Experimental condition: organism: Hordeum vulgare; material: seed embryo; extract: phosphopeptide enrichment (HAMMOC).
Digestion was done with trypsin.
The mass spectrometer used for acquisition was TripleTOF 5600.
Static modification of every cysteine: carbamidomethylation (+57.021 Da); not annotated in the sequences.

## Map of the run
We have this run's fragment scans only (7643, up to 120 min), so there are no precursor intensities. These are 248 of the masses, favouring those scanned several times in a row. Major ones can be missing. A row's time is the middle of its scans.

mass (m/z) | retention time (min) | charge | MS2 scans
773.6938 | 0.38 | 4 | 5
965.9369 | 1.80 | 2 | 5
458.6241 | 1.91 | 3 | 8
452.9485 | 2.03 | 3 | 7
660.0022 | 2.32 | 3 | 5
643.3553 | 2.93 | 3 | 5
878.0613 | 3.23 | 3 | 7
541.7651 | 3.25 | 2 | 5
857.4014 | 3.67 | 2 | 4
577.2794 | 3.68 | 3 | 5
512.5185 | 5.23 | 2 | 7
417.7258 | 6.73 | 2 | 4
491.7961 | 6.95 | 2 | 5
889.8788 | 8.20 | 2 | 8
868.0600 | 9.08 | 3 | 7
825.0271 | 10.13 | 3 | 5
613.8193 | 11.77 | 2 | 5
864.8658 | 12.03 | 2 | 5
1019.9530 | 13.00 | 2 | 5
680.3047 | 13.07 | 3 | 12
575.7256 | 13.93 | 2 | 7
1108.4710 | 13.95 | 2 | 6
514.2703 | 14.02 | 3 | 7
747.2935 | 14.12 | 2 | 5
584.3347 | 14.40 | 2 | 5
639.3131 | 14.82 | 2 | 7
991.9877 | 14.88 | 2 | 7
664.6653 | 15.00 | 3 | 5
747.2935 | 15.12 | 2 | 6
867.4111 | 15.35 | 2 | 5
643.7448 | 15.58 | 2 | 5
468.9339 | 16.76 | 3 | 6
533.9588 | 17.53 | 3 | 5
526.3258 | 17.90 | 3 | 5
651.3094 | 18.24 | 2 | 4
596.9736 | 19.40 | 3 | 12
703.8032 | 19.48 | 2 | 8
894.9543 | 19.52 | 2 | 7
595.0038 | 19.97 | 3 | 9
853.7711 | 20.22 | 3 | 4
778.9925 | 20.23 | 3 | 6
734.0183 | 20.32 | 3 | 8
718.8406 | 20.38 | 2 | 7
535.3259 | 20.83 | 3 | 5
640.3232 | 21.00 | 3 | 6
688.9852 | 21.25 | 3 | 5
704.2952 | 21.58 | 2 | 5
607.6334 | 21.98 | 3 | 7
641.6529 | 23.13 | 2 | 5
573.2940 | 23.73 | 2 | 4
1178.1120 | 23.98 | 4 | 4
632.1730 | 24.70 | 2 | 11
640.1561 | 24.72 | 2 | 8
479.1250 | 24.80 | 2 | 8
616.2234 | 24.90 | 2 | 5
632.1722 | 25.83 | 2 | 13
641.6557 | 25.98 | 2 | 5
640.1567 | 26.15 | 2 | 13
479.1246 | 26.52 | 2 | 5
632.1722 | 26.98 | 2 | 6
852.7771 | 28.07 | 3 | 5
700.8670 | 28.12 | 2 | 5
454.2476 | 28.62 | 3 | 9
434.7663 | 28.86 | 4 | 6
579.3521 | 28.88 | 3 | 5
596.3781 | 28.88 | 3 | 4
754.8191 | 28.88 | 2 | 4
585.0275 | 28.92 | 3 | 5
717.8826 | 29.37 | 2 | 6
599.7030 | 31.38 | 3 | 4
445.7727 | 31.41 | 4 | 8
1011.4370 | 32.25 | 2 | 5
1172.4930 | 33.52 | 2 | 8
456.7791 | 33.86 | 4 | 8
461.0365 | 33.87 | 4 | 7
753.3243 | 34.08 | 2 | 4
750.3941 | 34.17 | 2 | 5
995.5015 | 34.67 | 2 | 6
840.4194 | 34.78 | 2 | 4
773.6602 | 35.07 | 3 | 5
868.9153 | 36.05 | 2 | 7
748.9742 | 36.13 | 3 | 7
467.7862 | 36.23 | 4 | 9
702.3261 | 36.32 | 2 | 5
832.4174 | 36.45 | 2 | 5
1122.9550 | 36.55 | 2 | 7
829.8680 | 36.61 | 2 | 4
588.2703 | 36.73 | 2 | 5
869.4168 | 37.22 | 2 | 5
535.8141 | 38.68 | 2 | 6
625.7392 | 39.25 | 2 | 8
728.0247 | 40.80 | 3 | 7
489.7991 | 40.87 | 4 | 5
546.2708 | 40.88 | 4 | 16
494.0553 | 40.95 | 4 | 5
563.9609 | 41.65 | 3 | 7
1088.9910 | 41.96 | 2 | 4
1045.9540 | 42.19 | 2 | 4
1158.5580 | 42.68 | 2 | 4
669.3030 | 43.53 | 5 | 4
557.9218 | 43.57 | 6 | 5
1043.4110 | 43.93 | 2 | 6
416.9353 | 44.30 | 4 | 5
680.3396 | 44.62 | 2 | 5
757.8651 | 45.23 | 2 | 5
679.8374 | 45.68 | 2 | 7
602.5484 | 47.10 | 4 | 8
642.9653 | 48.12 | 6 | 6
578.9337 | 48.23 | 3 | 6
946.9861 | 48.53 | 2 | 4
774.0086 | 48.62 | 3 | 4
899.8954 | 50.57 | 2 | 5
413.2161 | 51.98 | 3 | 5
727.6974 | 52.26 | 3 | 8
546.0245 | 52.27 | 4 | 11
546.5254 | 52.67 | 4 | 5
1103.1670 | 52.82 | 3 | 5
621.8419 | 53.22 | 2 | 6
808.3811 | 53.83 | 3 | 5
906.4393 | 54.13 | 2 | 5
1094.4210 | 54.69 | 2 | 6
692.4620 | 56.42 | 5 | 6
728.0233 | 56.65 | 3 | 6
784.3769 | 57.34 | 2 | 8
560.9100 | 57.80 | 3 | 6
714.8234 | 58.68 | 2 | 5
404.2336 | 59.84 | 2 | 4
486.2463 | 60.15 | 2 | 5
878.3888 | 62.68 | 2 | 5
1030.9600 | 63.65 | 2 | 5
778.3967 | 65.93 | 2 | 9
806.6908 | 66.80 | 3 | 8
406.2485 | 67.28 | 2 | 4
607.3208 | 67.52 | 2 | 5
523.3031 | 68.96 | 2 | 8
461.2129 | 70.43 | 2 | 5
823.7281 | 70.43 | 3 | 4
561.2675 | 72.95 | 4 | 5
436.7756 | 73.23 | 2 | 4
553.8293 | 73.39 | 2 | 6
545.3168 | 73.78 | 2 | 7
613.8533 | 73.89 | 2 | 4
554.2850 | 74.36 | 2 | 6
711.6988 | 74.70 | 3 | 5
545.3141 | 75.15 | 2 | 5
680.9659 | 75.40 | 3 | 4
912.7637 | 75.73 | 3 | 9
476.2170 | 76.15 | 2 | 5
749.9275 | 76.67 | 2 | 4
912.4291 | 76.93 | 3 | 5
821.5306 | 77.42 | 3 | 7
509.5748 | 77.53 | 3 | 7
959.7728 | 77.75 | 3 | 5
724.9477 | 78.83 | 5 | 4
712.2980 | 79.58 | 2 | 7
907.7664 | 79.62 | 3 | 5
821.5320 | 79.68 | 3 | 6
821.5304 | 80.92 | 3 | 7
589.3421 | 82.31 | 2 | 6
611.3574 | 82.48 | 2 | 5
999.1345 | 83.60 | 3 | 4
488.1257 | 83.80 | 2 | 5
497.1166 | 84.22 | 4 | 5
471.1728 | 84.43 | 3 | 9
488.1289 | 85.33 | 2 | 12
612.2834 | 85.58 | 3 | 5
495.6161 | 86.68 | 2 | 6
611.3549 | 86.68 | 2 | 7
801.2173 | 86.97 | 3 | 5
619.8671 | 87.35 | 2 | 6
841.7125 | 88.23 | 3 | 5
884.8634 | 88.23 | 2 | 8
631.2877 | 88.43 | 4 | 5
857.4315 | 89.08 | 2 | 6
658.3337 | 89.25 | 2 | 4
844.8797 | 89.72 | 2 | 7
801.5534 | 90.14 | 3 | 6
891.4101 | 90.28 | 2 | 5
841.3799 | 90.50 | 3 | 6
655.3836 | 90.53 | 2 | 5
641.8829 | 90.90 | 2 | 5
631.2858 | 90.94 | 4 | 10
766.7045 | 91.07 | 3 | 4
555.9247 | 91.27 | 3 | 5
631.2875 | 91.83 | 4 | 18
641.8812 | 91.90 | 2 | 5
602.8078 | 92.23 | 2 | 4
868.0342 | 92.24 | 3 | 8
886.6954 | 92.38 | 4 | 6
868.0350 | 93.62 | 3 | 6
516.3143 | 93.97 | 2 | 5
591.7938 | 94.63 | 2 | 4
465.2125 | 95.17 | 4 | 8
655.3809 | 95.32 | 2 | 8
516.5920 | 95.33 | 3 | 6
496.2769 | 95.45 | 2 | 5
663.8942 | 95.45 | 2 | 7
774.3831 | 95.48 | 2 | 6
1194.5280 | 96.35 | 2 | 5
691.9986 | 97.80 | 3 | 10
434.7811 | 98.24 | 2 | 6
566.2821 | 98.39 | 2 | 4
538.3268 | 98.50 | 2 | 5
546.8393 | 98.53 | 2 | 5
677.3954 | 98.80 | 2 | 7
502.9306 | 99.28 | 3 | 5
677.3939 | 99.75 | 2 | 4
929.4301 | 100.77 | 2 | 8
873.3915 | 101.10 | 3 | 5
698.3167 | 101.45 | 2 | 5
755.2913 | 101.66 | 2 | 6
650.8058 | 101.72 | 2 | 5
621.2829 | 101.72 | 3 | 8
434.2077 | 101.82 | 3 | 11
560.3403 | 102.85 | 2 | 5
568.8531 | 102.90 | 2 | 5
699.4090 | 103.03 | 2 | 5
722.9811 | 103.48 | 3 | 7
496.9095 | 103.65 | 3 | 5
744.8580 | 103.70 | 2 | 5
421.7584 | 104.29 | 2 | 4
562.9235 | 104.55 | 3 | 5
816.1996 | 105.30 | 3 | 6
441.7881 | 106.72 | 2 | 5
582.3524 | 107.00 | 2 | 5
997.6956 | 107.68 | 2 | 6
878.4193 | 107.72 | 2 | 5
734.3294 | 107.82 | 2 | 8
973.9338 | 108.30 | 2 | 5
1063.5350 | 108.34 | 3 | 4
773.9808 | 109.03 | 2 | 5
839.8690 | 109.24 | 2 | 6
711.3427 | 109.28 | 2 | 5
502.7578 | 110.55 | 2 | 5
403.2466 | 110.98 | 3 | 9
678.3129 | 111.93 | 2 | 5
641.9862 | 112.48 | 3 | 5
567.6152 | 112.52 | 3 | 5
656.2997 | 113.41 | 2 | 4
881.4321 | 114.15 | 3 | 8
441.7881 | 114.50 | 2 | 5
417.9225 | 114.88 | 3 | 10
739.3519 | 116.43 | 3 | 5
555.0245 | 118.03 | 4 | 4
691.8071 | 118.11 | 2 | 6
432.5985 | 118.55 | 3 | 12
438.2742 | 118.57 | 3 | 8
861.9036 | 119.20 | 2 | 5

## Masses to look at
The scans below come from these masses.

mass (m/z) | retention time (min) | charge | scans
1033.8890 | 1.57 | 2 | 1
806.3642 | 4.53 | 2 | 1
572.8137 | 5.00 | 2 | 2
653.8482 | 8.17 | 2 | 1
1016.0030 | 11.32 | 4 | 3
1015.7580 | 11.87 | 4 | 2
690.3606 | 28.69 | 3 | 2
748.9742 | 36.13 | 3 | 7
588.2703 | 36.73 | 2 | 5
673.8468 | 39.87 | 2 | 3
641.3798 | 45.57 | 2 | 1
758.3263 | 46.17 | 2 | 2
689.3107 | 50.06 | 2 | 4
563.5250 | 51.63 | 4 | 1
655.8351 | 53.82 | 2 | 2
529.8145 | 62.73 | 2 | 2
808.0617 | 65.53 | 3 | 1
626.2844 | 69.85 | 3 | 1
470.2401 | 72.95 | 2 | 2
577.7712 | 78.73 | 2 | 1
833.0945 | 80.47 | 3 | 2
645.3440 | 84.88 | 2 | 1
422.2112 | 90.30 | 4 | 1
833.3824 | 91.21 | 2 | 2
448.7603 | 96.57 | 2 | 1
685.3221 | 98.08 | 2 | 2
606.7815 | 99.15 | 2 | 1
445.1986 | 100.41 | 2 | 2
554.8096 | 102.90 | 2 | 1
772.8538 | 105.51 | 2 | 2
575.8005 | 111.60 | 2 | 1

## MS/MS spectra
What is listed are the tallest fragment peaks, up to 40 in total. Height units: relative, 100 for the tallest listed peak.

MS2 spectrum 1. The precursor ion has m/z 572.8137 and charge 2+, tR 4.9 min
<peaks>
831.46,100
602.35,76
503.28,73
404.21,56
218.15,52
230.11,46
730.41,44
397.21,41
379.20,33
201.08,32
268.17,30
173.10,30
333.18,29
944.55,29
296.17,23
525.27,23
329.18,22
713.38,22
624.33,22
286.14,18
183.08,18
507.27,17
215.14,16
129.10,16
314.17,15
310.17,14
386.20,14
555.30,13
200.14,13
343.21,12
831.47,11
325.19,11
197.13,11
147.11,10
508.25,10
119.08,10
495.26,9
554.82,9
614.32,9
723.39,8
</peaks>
First choice: EAITQVVADAK [0.99]
Identified fragments: y1-H2O at 129.10; y1 at 147.11; b2-H2O at 183.08; y2-H2O at 200.14; b2 at 201.08; internal IT at 215.14; y2 at 218.15; internal TQ at 230.11; internal VAD at 286.14; b3-H2O at 296.17; b3 at 314.17; internal TQV at 329.18; y3 at 333.18; y4-H2O at 386.20; b4-H2O at 397.21; y4 at 404.21; y5 at 503.28; b5-H2O at 525.27; y6 at 602.35; b6-H2O at 624.33; y7-NH3 at 713.38; b7-H2O at 723.39; y7 at 730.41; y8 at 831.46; y9 at 944.55

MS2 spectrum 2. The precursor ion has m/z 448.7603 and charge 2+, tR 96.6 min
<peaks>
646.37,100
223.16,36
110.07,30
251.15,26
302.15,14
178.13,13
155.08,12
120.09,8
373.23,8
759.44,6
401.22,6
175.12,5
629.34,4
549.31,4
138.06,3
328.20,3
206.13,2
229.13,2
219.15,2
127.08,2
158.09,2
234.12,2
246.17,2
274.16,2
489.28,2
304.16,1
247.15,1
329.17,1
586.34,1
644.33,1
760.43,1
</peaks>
First choice: HLPGFVAR [0.99]
Identified fragments: immonium H at 110.07; internal PG at 155.08; y1-NH3 at 158.09; y1 at 175.12; a2 at 223.16; b2 at 251.15; internal PGF at 302.15; internal GFV at 304.16; y3-NH3 at 328.20; internal PGFV at 401.22; y5 at 549.31; y6-NH3 at 629.34; y6 at 646.37

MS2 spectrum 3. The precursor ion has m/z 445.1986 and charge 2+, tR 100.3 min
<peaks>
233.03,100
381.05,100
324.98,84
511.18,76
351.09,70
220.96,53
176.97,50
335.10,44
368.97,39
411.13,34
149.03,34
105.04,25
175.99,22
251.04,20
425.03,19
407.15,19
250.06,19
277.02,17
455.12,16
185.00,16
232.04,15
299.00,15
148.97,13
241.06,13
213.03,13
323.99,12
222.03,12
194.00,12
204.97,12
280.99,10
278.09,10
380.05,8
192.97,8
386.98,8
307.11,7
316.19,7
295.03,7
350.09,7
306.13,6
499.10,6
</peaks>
First choice: no reliable match

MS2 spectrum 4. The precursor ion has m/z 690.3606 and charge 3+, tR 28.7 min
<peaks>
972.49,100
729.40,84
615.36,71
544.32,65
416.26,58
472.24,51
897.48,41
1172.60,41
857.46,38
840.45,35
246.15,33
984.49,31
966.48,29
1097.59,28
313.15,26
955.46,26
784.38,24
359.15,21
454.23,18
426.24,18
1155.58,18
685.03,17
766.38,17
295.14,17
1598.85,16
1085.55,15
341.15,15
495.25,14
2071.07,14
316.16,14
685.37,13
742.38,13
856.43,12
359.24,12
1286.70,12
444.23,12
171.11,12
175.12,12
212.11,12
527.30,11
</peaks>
First choice: IGATEPSQLSIDQNAQGLAR [0.99]
Identified fragments: b2 at 171.11; y1 at 175.12; y2 at 246.15; internal PSQ at 313.15; internal GATE at 359.15; y3 at 359.24; y4 at 416.26; b5-H2O at 454.23; b5 at 472.24; y5-NH3 at 527.30; y5 at 544.32; y6 at 615.36; y7 at 729.40; y14-NH3²⁺ at 742.38; b8-H2O at 766.38; b8 at 784.38; y8-NH3 at 840.45; y8 at 857.46; b9 at 897.48; y9-NH3 at 955.46; b10-H2O at 966.48; y9 at 972.49; b10 at 984.49; y10 at 1085.55; b11 at 1097.59; y11-NH3 at 1155.58; y11 at 1172.60

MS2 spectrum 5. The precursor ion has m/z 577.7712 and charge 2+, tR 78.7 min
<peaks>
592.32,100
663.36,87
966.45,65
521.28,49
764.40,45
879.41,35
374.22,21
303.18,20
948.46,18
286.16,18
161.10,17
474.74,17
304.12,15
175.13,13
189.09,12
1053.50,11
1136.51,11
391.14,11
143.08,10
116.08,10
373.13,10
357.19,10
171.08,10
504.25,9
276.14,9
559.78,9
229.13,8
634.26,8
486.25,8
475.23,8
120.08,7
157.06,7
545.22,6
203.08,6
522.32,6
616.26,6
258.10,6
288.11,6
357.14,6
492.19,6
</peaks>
First choice: TSSDTAAFAGAR [0.90]
Identified fragments: internal AA at 143.08; b2-H2O at 171.08; b2 at 189.09; y2-NH3 at 229.13; y3-NH3 at 286.16; y3 at 303.18; y4-NH3 at 357.19; b4-H2O at 373.13; y4 at 374.22; y10-H2O²⁺ at 474.74; y10-NH3²⁺ at 475.23; b5 at 492.19; y5 at 521.28; b6-H2O at 545.22; y6 at 592.32; b7-H2O at 616.26; b7 at 634.26; y7 at 663.36; y8 at 764.40; y9 at 879.41; y10-H2O at 948.46; y10 at 966.45; y11 at 1053.50

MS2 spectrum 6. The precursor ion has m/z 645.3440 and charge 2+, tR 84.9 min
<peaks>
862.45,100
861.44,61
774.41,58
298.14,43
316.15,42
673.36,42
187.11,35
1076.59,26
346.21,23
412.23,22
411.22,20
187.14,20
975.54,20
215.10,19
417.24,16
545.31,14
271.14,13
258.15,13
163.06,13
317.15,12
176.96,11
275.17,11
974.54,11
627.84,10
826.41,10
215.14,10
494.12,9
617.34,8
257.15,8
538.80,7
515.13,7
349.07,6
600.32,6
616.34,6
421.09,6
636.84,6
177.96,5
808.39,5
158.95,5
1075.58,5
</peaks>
First choice: DVTLSTGAQAAQK [0.90]
Identified fragments: a2 at 187.11; internal TL-CO at 187.14; b2 at 215.10; internal TL at 215.14; y2-NH3 at 258.15; internal AQA at 271.14; y2 at 275.17; b3-H2O at 298.14; b3 at 316.15; internal STGA at 317.15; y3 at 346.21; b4-H2O at 411.22; y4 at 417.24; y5 at 545.31; y6 at 616.34; y7 at 673.36; y8 at 774.41; y9 at 861.44; y10 at 974.54; y11 at 1075.58

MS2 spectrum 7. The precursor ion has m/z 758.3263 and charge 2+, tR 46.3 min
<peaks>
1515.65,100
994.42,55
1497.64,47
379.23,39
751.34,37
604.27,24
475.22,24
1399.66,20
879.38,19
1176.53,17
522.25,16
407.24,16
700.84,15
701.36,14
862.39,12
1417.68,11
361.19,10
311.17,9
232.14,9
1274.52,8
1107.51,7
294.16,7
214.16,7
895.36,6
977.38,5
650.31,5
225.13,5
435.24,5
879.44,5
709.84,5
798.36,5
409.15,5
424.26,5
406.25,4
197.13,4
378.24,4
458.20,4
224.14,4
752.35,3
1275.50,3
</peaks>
First choice: QLS(ph)IDQFENEGR [0.99]
Identified fragments: a2 at 214.16; b2-H2O at 224.14; y2 at 232.14; b3-H3PO4 at 311.17; b3 at 409.15; b4-H3PO4 at 424.26; y4-NH3 at 458.20; y4 at 475.22; y5 at 604.27; y6 at 751.34; y7-NH3 at 862.39; y7 at 879.38; b7-NH3 at 895.36; y8-NH3 at 977.38; y8 at 994.42; y9 at 1107.51; y10-H3PO4 at 1176.53; y10 at 1274.52; precursor at 1515.65

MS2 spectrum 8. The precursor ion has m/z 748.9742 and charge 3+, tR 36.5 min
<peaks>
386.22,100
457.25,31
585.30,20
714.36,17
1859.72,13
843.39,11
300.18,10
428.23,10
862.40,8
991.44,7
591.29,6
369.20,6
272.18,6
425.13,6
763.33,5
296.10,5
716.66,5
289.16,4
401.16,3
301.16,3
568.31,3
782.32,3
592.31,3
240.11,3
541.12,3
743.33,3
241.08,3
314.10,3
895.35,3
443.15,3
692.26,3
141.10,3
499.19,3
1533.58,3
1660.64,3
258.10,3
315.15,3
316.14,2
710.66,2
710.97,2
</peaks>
First choice: LWQYGDVES(ph)DEEEQAPGGR [0.99]
Identified fragments: internal EQ at 258.10; a2 at 272.18; y3 at 289.16; y4 at 386.22; b3 at 428.23; y5 at 457.25; y6 at 585.30; b4 at 591.29; y12²⁺ at 692.26; y7 at 714.36; b6 at 763.33; y8 at 843.39; b7 at 862.40; b8 at 991.44

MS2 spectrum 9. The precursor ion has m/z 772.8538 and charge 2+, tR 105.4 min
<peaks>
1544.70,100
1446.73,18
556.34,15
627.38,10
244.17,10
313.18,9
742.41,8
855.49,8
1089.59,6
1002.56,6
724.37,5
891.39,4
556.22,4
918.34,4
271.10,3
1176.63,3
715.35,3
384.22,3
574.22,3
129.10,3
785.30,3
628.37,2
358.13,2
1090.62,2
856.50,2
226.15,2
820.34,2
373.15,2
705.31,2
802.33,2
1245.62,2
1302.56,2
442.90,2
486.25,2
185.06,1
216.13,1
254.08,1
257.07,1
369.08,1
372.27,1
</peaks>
First choice: S(ph)NSSSFLDAPSKPK [0.90] or SNS(ph)SSFLDAPSKPK [0.10]
The site of the modification is ambiguous.
Identified fragments for the first candidate: y2 at 244.17; b3-H3PO4 at 271.10; b4-H3PO4 at 358.13; b3 at 369.08; y5 at 556.34; y6 at 627.38; b7-H3PO4 at 705.31; y7 at 742.41; b8-H3PO4 at 820.34; y8 at 855.49; b9-H3PO4 at 891.39; b8 at 918.34; y9 at 1002.56; y10 at 1089.59; y11 at 1176.63; precursor at 1544.70

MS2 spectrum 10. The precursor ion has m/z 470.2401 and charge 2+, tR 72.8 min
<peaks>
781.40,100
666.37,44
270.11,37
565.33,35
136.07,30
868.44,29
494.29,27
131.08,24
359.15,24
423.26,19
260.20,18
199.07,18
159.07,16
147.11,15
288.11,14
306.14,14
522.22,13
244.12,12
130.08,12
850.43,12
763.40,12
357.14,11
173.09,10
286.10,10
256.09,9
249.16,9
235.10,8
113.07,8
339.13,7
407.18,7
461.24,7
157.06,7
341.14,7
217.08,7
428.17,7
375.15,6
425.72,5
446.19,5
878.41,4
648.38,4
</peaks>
First choice: ASDTAAYIK [0.90]
Identified fragments: y1-NH3 at 130.08; a2 at 131.08; immonium Y at 136.07; y1 at 147.11; internal AY at 235.10; b3-H2O at 256.09; y2 at 260.20; internal AAY at 306.14; b4-H2O at 357.14; internal DTAA at 359.15; b4 at 375.15; y3 at 423.26; y8-H2O²⁺ at 425.72; b5-H2O at 428.17; b5 at 446.19; precursor-H2O²⁺ at 461.24; y4 at 494.29; y5 at 565.33; y6-H2O at 648.38; y6 at 666.37; y7-H2O at 763.40; y7 at 781.40; y8-H2O at 850.43; y8 at 868.44

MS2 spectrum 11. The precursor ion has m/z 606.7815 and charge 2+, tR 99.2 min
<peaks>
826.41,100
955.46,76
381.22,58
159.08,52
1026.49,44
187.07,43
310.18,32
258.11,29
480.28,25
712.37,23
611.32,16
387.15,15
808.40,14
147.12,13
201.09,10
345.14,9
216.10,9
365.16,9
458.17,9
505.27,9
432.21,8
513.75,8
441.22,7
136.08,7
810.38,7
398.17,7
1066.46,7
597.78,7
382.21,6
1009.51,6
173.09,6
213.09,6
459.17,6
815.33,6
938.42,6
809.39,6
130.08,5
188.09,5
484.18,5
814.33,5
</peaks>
First choice: DAAENTMVAYK [0.99]
Identified fragments: y1-NH3 at 130.08; immonium Y at 136.08; b2 at 187.07; internal AE at 201.09; b3 at 258.11; internal ENT at 345.14; y3 at 381.22; b4 at 387.15; y4 at 480.28; y9²⁺ at 513.75; precursor-H2O²⁺ at 597.78; y5 at 611.32; y6 at 712.37; y7-H2O at 808.40; y7-NH3 at 809.39; b8-H2O at 814.33; b8-NH3 at 815.33; y7 at 826.41; y8-NH3 at 938.42; y8 at 955.46; y9 at 1026.49; b10 at 1066.46

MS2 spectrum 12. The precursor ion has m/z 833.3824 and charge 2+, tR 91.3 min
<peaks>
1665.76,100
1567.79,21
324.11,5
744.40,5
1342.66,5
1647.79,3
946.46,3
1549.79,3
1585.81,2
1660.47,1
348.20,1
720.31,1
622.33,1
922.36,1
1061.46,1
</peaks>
First choice: RS(ph)PLADSDGSPSLQR [0.60]
Identified fragments: b2 at 324.11; b6-H3PO4 at 622.33; b6 at 720.31; y7 at 744.40; b8 at 922.36; y9 at 946.46; y13 at 1342.66; precursor at 1665.76

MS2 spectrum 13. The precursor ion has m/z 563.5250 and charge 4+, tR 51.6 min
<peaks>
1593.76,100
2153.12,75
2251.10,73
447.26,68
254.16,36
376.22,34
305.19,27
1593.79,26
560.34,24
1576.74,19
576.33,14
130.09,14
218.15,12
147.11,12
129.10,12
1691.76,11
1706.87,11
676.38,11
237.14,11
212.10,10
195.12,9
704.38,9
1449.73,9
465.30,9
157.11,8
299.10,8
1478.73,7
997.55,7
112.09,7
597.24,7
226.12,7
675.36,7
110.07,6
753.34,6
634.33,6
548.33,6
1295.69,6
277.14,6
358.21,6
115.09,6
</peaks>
First choice: RPPPQQHRPSGGGS(ph)GDLAASAK [0.55] or RPPPQQHRPS(ph)GGGSGDLAASAK [0.40]
The site of the modification is ambiguous.
Identified fragments for the first candidate: immonium H at 110.07; immonium R-NH3 at 112.09; y1-H2O at 129.10; y1-NH3 at 130.09; y1 at 147.11; y2 at 218.15; internal PQ at 226.12; b2 at 254.16; y3 at 305.19; y4-H2O at 358.21; y4 at 376.22; y5 at 447.26; a5 at 548.33; y6 at 560.34; b5 at 576.33; y7 at 675.36; b6 at 704.38; b8 at 997.55; b12 at 1295.69; y16-H3PO4 at 1449.73; b15-H3PO4 at 1478.73; b15 at 1576.74; b16-H3PO4 at 1593.76; b16 at 1691.76; b17-H3PO4 at 1706.87

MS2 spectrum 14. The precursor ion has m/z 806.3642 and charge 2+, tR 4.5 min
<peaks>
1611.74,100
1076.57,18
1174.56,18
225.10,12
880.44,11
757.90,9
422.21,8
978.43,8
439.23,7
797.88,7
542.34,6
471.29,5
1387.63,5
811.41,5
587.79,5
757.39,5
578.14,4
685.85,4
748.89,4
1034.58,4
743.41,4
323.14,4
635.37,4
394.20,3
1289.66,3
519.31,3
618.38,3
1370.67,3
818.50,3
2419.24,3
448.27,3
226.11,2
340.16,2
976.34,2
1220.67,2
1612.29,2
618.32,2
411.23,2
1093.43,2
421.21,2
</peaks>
First choice: SHS(ph)GESESIVASTLK [0.70] or SHSGES(ph)ESIVASTLK [0.20]
The site of the modification is ambiguous.
Identified fragments for the first candidate: b2 at 225.10; y4 at 448.27; y5 at 519.31; y6 at 618.38; precursor-H3PO4²⁺ at 757.39; y8 at 818.50; b9-H2O at 976.34; y10 at 1034.58; b10 at 1093.43; y13-H3PO4 at 1289.66; y13 at 1387.63

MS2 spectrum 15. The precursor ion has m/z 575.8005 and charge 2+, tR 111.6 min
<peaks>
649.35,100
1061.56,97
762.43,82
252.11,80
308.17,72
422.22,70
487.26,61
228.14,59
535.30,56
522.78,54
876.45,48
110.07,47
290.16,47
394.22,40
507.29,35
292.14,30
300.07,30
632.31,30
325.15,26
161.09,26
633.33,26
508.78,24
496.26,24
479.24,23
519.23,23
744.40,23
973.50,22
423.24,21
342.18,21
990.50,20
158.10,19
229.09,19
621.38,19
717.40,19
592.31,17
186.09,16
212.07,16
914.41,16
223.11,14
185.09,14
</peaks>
First choice: GIHNLNLNNAA [0.99]
Identified fragments: immonium H at 110.07; y2 at 161.09; internal NA at 186.09; b3-H2O at 290.16; b3 at 308.17; internal NLN at 342.18; b4 at 422.22; b5 at 535.30; b6-NH3 at 632.31; b6 at 649.35; b7-H2O at 744.40; b7 at 762.43; b9-NH3 at 973.50; b9 at 990.50; b10 at 1061.56

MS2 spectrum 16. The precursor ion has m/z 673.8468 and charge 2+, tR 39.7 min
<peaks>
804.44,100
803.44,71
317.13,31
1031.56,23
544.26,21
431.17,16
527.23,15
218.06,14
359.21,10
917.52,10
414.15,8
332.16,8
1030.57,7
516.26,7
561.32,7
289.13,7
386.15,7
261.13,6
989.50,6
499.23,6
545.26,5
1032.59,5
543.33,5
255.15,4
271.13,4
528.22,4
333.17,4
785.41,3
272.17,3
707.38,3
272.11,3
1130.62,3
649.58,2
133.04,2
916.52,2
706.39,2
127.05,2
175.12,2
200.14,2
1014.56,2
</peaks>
First choice: CGVNIPYAISPR [0.99]
Identified fragments: a1 at 133.04; y1 at 175.12; b2 at 218.06; y2 at 272.17; a3 at 289.13; b3 at 317.13; internal PYA at 332.16; b4-NH3 at 414.15; b4 at 431.17; a5 at 516.26; b5-NH3 at 527.23; y5 at 543.33; b5 at 544.26; y6 at 706.39; y7 at 803.44; y8 at 916.52; y9 at 1030.57

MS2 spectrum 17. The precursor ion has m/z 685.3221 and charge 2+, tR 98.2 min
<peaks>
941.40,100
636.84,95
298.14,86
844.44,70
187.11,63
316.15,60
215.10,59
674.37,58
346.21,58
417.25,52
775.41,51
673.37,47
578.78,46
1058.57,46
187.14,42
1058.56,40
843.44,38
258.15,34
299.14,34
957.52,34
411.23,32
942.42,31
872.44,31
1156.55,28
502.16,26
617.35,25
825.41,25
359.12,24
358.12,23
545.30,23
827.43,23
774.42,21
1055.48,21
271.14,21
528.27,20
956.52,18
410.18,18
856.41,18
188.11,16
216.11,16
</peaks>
Relative to scan 6, this peptide measures about 79.96 Da heavier. Shared peaks include that scan's b2, b3, y3, y4, y5, y7 and y8. Shifted by that mass: scan 6's y9 to 941.40.
First choice: DVTLS(ph)TGAQAAQK [0.95] or DVTLST(ph)GAQAAQK [0.05]
The site of the modification is ambiguous.
Identified fragments for the first candidate: a2 at 187.11; b2 at 215.10; b3-H2O at 298.14; b3 at 316.15; y3 at 346.21; b4-H2O at 411.23; y4 at 417.25; y5-NH3 at 528.27; y5 at 545.30; y7 at 673.37; y8 at 774.42; y9-H3PO4 at 843.44; y9 at 941.40; y10-H3PO4 at 956.52

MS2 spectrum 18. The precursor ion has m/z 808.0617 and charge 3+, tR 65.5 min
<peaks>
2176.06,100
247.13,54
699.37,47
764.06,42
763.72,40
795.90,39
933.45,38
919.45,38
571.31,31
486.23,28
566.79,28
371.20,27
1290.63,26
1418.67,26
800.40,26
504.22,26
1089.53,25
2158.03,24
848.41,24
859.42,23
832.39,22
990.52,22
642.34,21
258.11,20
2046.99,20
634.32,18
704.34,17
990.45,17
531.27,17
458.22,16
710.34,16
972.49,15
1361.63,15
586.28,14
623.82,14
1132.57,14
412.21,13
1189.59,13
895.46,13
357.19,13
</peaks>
First choice: GKFTAEDVAAAAGGATATGASLQEID [0.99]
Identified fragments: y2 at 247.13; internal QE at 258.11; internal SLQE at 458.22; y4 at 504.22; b11²⁺ at 531.27; b12²⁺ at 566.79; b13-H2O²⁺ at 586.28; b14²⁺ at 623.82; b6 at 634.32; y6 at 704.34; b18²⁺ at 795.90; y8 at 832.39; b8 at 848.41; b9 at 919.45; y9 at 933.45; b10-H2O at 972.49; b12 at 1132.57; b13 at 1189.59; y14 at 1290.63; y15 at 1361.63; b16 at 1418.67; b23 at 2046.99; b24-H2O at 2158.03; b24 at 2176.06

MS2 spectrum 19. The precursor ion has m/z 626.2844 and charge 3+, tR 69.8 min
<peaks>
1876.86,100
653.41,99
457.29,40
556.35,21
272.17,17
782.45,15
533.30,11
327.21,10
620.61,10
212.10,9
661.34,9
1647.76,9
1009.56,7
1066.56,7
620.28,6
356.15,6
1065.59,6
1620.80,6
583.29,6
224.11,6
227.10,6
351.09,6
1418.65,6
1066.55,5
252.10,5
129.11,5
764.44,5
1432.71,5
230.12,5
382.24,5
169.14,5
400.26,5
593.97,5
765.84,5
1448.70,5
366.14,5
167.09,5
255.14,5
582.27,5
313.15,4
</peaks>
First choice: ASATQS(ph)ADGPEEPVGKPR [0.60] or AS(ph)ATQSADGPEEPVGKPR [0.20] or ASAT(ph)QSADGPEEPVGKPR [0.15]
The site of the modification is ambiguous.
Identified fragments for the first candidate: b3-H2O at 212.10; internal PE at 227.10; b3 at 230.12; y2-NH3 at 255.14; y2 at 272.17; b4-H2O at 313.15; y6²⁺ at 327.21; internal PEE at 356.15; y3 at 400.26; y4 at 457.29; y5 at 556.35; precursor-H2O³⁺ at 620.28; precursor-NH3³⁺ at 620.61; y6 at 653.41; y7-H2O at 764.44; y7 at 782.45; y10 at 1065.59; y13 at 1418.65; y14-H3PO4 at 1448.70; y16-H3PO4 at 1620.80; y15 at 1647.76

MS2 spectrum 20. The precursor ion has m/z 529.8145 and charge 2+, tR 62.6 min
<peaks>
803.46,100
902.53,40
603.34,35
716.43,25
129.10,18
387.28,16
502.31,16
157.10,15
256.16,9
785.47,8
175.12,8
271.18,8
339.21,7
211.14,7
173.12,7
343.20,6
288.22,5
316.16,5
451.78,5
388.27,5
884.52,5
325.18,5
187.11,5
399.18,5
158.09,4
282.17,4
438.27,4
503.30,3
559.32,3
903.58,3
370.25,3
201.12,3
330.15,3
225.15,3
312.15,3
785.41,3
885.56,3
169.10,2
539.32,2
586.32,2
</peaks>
First choice: GVVSLTDVLR [0.99]
Identified fragments: a2 at 129.10; b2 at 157.10; y1-NH3 at 158.09; y1 at 175.12; b3 at 256.16; y2-NH3 at 271.18; b4-H2O at 325.18; b4 at 343.20; y3-NH3 at 370.25; y3 at 387.28; b5-H2O at 438.27; y8²⁺ at 451.78; y4 at 502.31; b6-H2O at 539.32; y5-NH3 at 586.32; y5 at 603.34; y6 at 716.43; y7-H2O at 785.47; y7 at 803.46; b9 at 884.52; y8 at 902.53

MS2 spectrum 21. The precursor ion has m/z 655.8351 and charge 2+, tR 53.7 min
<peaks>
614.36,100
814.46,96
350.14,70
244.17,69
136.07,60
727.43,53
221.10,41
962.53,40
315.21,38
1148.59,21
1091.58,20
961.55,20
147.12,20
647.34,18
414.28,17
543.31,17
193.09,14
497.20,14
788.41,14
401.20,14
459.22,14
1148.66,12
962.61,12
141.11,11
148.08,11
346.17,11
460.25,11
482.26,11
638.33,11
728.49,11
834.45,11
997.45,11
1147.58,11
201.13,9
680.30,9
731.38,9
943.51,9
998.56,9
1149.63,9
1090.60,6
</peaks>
First choice: YGEFSLAEVAPK [0.99]
Identified fragments: immonium Y at 136.07; a2 at 193.09; b2 at 221.10; y2 at 244.17; y3 at 315.21; b3 at 350.14; internal SLAE at 401.20; y4 at 414.28; b4 at 497.20; y5 at 543.31; y6 at 614.36; y7 at 727.43; y8 at 814.46; y9-H2O at 943.51; y9 at 961.55; y10 at 1090.60

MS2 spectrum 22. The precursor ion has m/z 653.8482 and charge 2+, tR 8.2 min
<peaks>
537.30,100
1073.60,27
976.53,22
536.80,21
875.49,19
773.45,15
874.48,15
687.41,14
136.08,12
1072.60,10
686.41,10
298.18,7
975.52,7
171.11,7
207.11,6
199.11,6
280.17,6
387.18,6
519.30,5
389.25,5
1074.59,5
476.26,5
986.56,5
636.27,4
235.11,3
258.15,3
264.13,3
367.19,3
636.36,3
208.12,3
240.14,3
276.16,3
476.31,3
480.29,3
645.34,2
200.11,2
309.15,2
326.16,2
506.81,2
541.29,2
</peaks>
First choice: YAPTTSPLSIEK [0.99]
Identified fragments: immonium Y at 136.08; a2 at 207.11; b2 at 235.11; y2-H2O at 258.15; y2 at 276.16; internal SPL-H2O at 280.17; internal SPL at 298.18; y4 at 476.26; y10²⁺ at 536.80; precursor-NH3²⁺ at 645.34; y6 at 686.41; y7 at 773.45; y8 at 874.48; y9 at 975.52; y10 at 1072.60

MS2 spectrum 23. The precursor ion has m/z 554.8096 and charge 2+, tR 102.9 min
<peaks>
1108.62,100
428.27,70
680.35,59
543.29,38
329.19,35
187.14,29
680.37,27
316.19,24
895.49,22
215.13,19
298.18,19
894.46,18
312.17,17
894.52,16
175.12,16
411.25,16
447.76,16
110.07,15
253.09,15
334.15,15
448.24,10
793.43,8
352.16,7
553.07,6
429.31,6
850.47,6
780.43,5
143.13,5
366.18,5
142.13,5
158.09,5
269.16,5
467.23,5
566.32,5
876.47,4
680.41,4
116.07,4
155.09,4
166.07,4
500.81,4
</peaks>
First choice: TITLHDVPGR [0.99]
Identified fragments: immonium H at 110.07; y1 at 175.12; a2 at 187.14; internal HD at 253.09; b3-H2O at 298.18; y3-NH3 at 312.17; b3 at 316.19; y3 at 329.19; internal HDV at 352.16; internal LHD at 366.18; y4 at 428.27; internal TLHD at 467.23; y5 at 543.29; y6 at 680.35; b7 at 780.43; y7 at 793.43; y8-H2O at 876.47; precursor at 1108.62

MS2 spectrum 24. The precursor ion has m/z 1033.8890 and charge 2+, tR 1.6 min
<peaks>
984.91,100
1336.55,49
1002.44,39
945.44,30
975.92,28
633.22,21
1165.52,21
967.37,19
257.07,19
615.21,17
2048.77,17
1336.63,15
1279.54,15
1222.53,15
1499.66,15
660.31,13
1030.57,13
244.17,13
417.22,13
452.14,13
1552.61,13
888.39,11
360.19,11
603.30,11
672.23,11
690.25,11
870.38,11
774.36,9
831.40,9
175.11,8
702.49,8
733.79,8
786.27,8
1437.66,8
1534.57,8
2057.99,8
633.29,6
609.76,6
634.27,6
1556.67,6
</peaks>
First choice: GGDGS(ph)GGYGGGYGGGGGGGWGGQR [0.99]
Identified fragments: y3 at 360.19; y4 at 417.22; y5 at 603.30; b8-H3PO4 at 633.22; y6 at 660.31; b9-H3PO4 at 690.25; y8 at 774.36; y21-H3PO4²⁺ at 870.38; y10 at 888.39; y11 at 945.44; b12-H3PO4 at 967.37; precursor-H3PO4²⁺ at 984.91; y12 at 1002.44; y13 at 1165.52; y14 at 1222.53; y15 at 1279.54; y16 at 1336.55; y17 at 1499.66; b20-H3PO4 at 1552.61; y18 at 1556.67

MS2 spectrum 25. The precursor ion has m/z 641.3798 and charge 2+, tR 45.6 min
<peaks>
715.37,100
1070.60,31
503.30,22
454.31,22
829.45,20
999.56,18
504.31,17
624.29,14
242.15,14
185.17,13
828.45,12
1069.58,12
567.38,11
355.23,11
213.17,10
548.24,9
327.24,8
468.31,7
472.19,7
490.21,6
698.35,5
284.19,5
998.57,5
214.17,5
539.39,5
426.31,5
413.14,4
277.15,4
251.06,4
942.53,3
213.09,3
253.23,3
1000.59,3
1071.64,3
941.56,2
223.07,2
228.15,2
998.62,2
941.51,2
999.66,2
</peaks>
First choice: LVAGLIPDAGTVR [0.99]
Identified fragments: internal PD at 213.09; b3 at 284.19; internal AGLI at 355.23; a5 at 426.31; b5 at 454.31; y5 at 503.30; b6 at 567.38; y7-NH3 at 698.35; y7 at 715.37; y8 at 828.45; y9 at 941.56; y10 at 998.57; y11 at 1069.58

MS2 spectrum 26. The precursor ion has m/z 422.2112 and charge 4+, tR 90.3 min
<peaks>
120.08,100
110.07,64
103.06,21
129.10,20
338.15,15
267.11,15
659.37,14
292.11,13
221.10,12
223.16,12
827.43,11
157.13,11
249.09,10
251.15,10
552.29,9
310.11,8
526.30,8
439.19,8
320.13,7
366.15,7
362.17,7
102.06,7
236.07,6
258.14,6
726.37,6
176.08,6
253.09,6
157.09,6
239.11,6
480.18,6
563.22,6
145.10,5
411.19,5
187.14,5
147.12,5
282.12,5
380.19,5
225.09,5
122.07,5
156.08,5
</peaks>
First choice: FGDHTSTITAEHIEK [0.90]
Identified fragments: immonium H at 110.07; immonium F at 120.08; y1-H2O at 129.10; y1 at 147.12; internal EH at 267.11; b3 at 320.13; internal EHI at 380.19; y4 at 526.30; y6 at 726.37; y7 at 827.43

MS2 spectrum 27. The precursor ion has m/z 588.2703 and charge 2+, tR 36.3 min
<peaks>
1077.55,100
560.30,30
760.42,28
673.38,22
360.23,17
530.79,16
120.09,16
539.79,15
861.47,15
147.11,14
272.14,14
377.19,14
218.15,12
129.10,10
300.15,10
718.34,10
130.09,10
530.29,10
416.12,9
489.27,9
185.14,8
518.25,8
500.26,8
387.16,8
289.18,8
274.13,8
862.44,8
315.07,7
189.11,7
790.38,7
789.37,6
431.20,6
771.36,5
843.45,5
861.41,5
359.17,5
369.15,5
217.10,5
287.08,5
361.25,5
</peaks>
First choice: S(ph)FTSLAEAAAK [0.99]
Identified fragments: y1-H2O at 129.10; y1 at 147.11; b2-H3PO4 at 217.10; y6-NH3²⁺ at 272.14; a2 at 287.08; y3 at 289.18; b2 at 315.07; y4 at 360.23; b3 at 416.12; y5 at 489.27; b5-H3PO4 at 518.25; y6 at 560.30; y7 at 673.38; b7-H3PO4 at 718.34; y8 at 760.42; b8-H3PO4 at 789.37; y9-H2O at 843.45; y9 at 861.47

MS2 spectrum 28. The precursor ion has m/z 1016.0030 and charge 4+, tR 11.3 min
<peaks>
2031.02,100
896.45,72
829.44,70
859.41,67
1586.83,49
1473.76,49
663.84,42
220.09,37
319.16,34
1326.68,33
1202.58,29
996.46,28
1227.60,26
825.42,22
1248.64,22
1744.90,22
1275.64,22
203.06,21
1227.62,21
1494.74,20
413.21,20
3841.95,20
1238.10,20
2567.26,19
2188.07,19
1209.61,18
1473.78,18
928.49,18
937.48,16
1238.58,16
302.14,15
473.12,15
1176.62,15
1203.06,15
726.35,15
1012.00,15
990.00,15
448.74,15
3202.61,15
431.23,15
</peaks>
First choice: RAGQPSEVAPSFVFLASEQDSSYISGQILHPN(deam)GGTIVNS [0.80]
Identified fragments: y2-NH3 at 203.06; y2 at 220.09; y3-NH3 at 302.14; y3 at 319.16; b8²⁺ at 413.21; internal PSFV at 431.23; b13²⁺ at 663.84; b7 at 726.35; b8 at 825.42; b16²⁺ at 829.44; y9 at 859.41; b9 at 896.45; b18²⁺ at 937.48; y10 at 996.46; y23²⁺ at 1202.58; b12-H2O at 1209.61; b12 at 1227.60; y24²⁺ at 1238.10; b13 at 1326.68; b14 at 1473.76; y15 at 1494.74; b15 at 1586.83; b17 at 1744.90; y21 at 2188.07; b24 at 2567.26; b30 at 3202.61; b37 at 3841.95

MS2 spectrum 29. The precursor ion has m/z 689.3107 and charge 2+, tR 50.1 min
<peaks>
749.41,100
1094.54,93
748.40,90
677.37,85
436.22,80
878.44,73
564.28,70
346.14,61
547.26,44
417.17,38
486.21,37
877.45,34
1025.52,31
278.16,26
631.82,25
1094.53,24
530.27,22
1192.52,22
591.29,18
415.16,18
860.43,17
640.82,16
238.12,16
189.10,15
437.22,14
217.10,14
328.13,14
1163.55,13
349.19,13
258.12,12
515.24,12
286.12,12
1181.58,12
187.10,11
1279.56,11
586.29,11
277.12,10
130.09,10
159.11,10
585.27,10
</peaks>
First choice: VSS(ph)FEALQSAMK [0.65] or VS(ph)SFEALQSAMK [0.35]
The site of the modification is ambiguous.
Identified fragments for the first candidate: y1-NH3 at 130.09; a2 at 159.11; y3 at 349.19; y4 at 436.22; y5-NH3 at 547.26; y5 at 564.28; y6 at 677.37; y7 at 748.40; y8-NH3 at 860.43; y8 at 877.45

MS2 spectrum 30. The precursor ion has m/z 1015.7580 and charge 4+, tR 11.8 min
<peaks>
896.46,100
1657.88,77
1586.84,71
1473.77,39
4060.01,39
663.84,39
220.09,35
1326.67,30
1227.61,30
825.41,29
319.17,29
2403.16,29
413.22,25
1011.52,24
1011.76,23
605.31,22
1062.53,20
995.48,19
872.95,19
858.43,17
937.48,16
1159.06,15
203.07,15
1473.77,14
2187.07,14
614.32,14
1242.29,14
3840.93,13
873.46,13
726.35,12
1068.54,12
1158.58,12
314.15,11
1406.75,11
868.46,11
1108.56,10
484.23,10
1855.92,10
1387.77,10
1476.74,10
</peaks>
First choice: RAGQPSEVAPSFVFLASEQDSSYISGQILHPNGGTIVNS [0.90]
Identified fragments: y2-NH3 at 203.07; y2 at 220.09; y3 at 319.17; b4 at 413.22; b12-H2O²⁺ at 605.31; b12²⁺ at 614.32; b13²⁺ at 663.84; b7 at 726.35; b8 at 825.41; y9 at 858.43; a9 at 868.46; b17²⁺ at 872.95; b9 at 896.46; b18²⁺ at 937.48; y10 at 995.48; precursor-NH3⁴⁺ at 1011.52; b11-H2O at 1062.53; y11 at 1108.56; y22²⁺ at 1158.58; b12 at 1227.61; b13 at 1326.67; y14 at 1406.75; b14 at 1473.77; b28²⁺ at 1476.74; b15 at 1586.84; b16 at 1657.88; b18-H2O at 1855.92; y21 at 2187.07; y23 at 2403.16; b37 at 3840.93; precursor at 4060.01

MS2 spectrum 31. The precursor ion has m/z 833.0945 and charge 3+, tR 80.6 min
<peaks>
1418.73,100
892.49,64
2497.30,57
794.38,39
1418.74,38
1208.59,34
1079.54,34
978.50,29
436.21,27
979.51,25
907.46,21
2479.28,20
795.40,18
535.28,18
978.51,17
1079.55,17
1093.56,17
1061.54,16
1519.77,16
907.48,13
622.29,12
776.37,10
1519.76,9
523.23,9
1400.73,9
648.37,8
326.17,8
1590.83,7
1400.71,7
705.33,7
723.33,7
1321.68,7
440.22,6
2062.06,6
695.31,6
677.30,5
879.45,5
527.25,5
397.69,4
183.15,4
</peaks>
First choice: GHNDVVTAIATPIDNSPFIVSSSR [0.99]
Identified fragments: internal PID at 326.17; b8²⁺ at 397.69; y4 at 436.21; b5 at 523.23; y5 at 535.28; b6 at 622.29; y6 at 648.37; b7-H2O at 705.33; b7 at 723.33; b8-H2O at 776.37; b8 at 794.38; y17-NH3²⁺ at 879.45; y8 at 892.49; b9 at 907.46; b10 at 978.50; y9 at 979.51; b11-H2O at 1061.54; b11 at 1079.54; y10 at 1093.56; y11 at 1208.59; y12 at 1321.68; y13-H2O at 1400.71; y13 at 1418.73; y14 at 1519.77; y15 at 1590.83; b20 at 2062.06

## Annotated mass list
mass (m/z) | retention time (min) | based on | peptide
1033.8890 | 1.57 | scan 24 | GGDGS(ph)GGYGGGYGGGGGGGWGGQR
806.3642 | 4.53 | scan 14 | SHS(ph)GESESIVASTLK (site uncertain)
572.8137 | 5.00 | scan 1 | EAITQVVADAK
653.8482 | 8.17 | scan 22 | YAPTTSPLSIEK
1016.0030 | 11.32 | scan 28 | RAGQPSEVAPSFVFLASEQDSSYISGQILHPN(deam)GGTIVNS (uncertain)
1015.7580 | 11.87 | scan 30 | RAGQPSEVAPSFVFLASEQDSSYISGQILHPNGGTIVNS
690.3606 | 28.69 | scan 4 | IGATEPSQLSIDQNAQGLAR
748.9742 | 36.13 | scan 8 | LWQYGDVES(ph)DEEEQAPGGR
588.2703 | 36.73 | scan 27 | S(ph)FTSLAEAAAK
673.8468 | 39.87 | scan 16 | CGVNIPYAISPR
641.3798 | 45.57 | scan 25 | LVAGLIPDAGTVR
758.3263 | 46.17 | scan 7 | QLS(ph)IDQFENEGR
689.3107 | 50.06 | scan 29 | VSS(ph)FEALQSAMK (site uncertain)
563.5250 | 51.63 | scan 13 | RPPPQQHRPSGGGS(ph)GDLAASAK (site uncertain)
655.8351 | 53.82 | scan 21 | YGEFSLAEVAPK
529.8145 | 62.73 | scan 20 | GVVSLTDVLR
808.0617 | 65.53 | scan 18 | GKFTAEDVAAAAGGATATGASLQEID
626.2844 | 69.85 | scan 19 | ASATQS(ph)ADGPEEPVGKPR (site uncertain)
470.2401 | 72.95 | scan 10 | ASDTAAYIK
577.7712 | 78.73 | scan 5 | TSSDTAAFAGAR
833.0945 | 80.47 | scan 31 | GHNDVVTAIATPIDNSPFIVSSSR
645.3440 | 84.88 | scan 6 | DVTLSTGAQAAQK
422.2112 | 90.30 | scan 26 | FGDHTSTITAEHIEK
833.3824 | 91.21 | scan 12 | RS(ph)PLADSDGSPSLQR (uncertain)
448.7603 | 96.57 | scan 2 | HLPGFVAR
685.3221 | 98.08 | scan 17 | DVTLS(ph)TGAQAAQK (site uncertain)
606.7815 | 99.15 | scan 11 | DAAENTMVAYK
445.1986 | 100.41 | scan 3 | unknown
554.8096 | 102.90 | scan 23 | TITLHDVPGR
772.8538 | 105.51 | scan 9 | S(ph)NSSSFLDAPSKPK (site uncertain)
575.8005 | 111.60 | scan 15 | GIHNLNLNNAA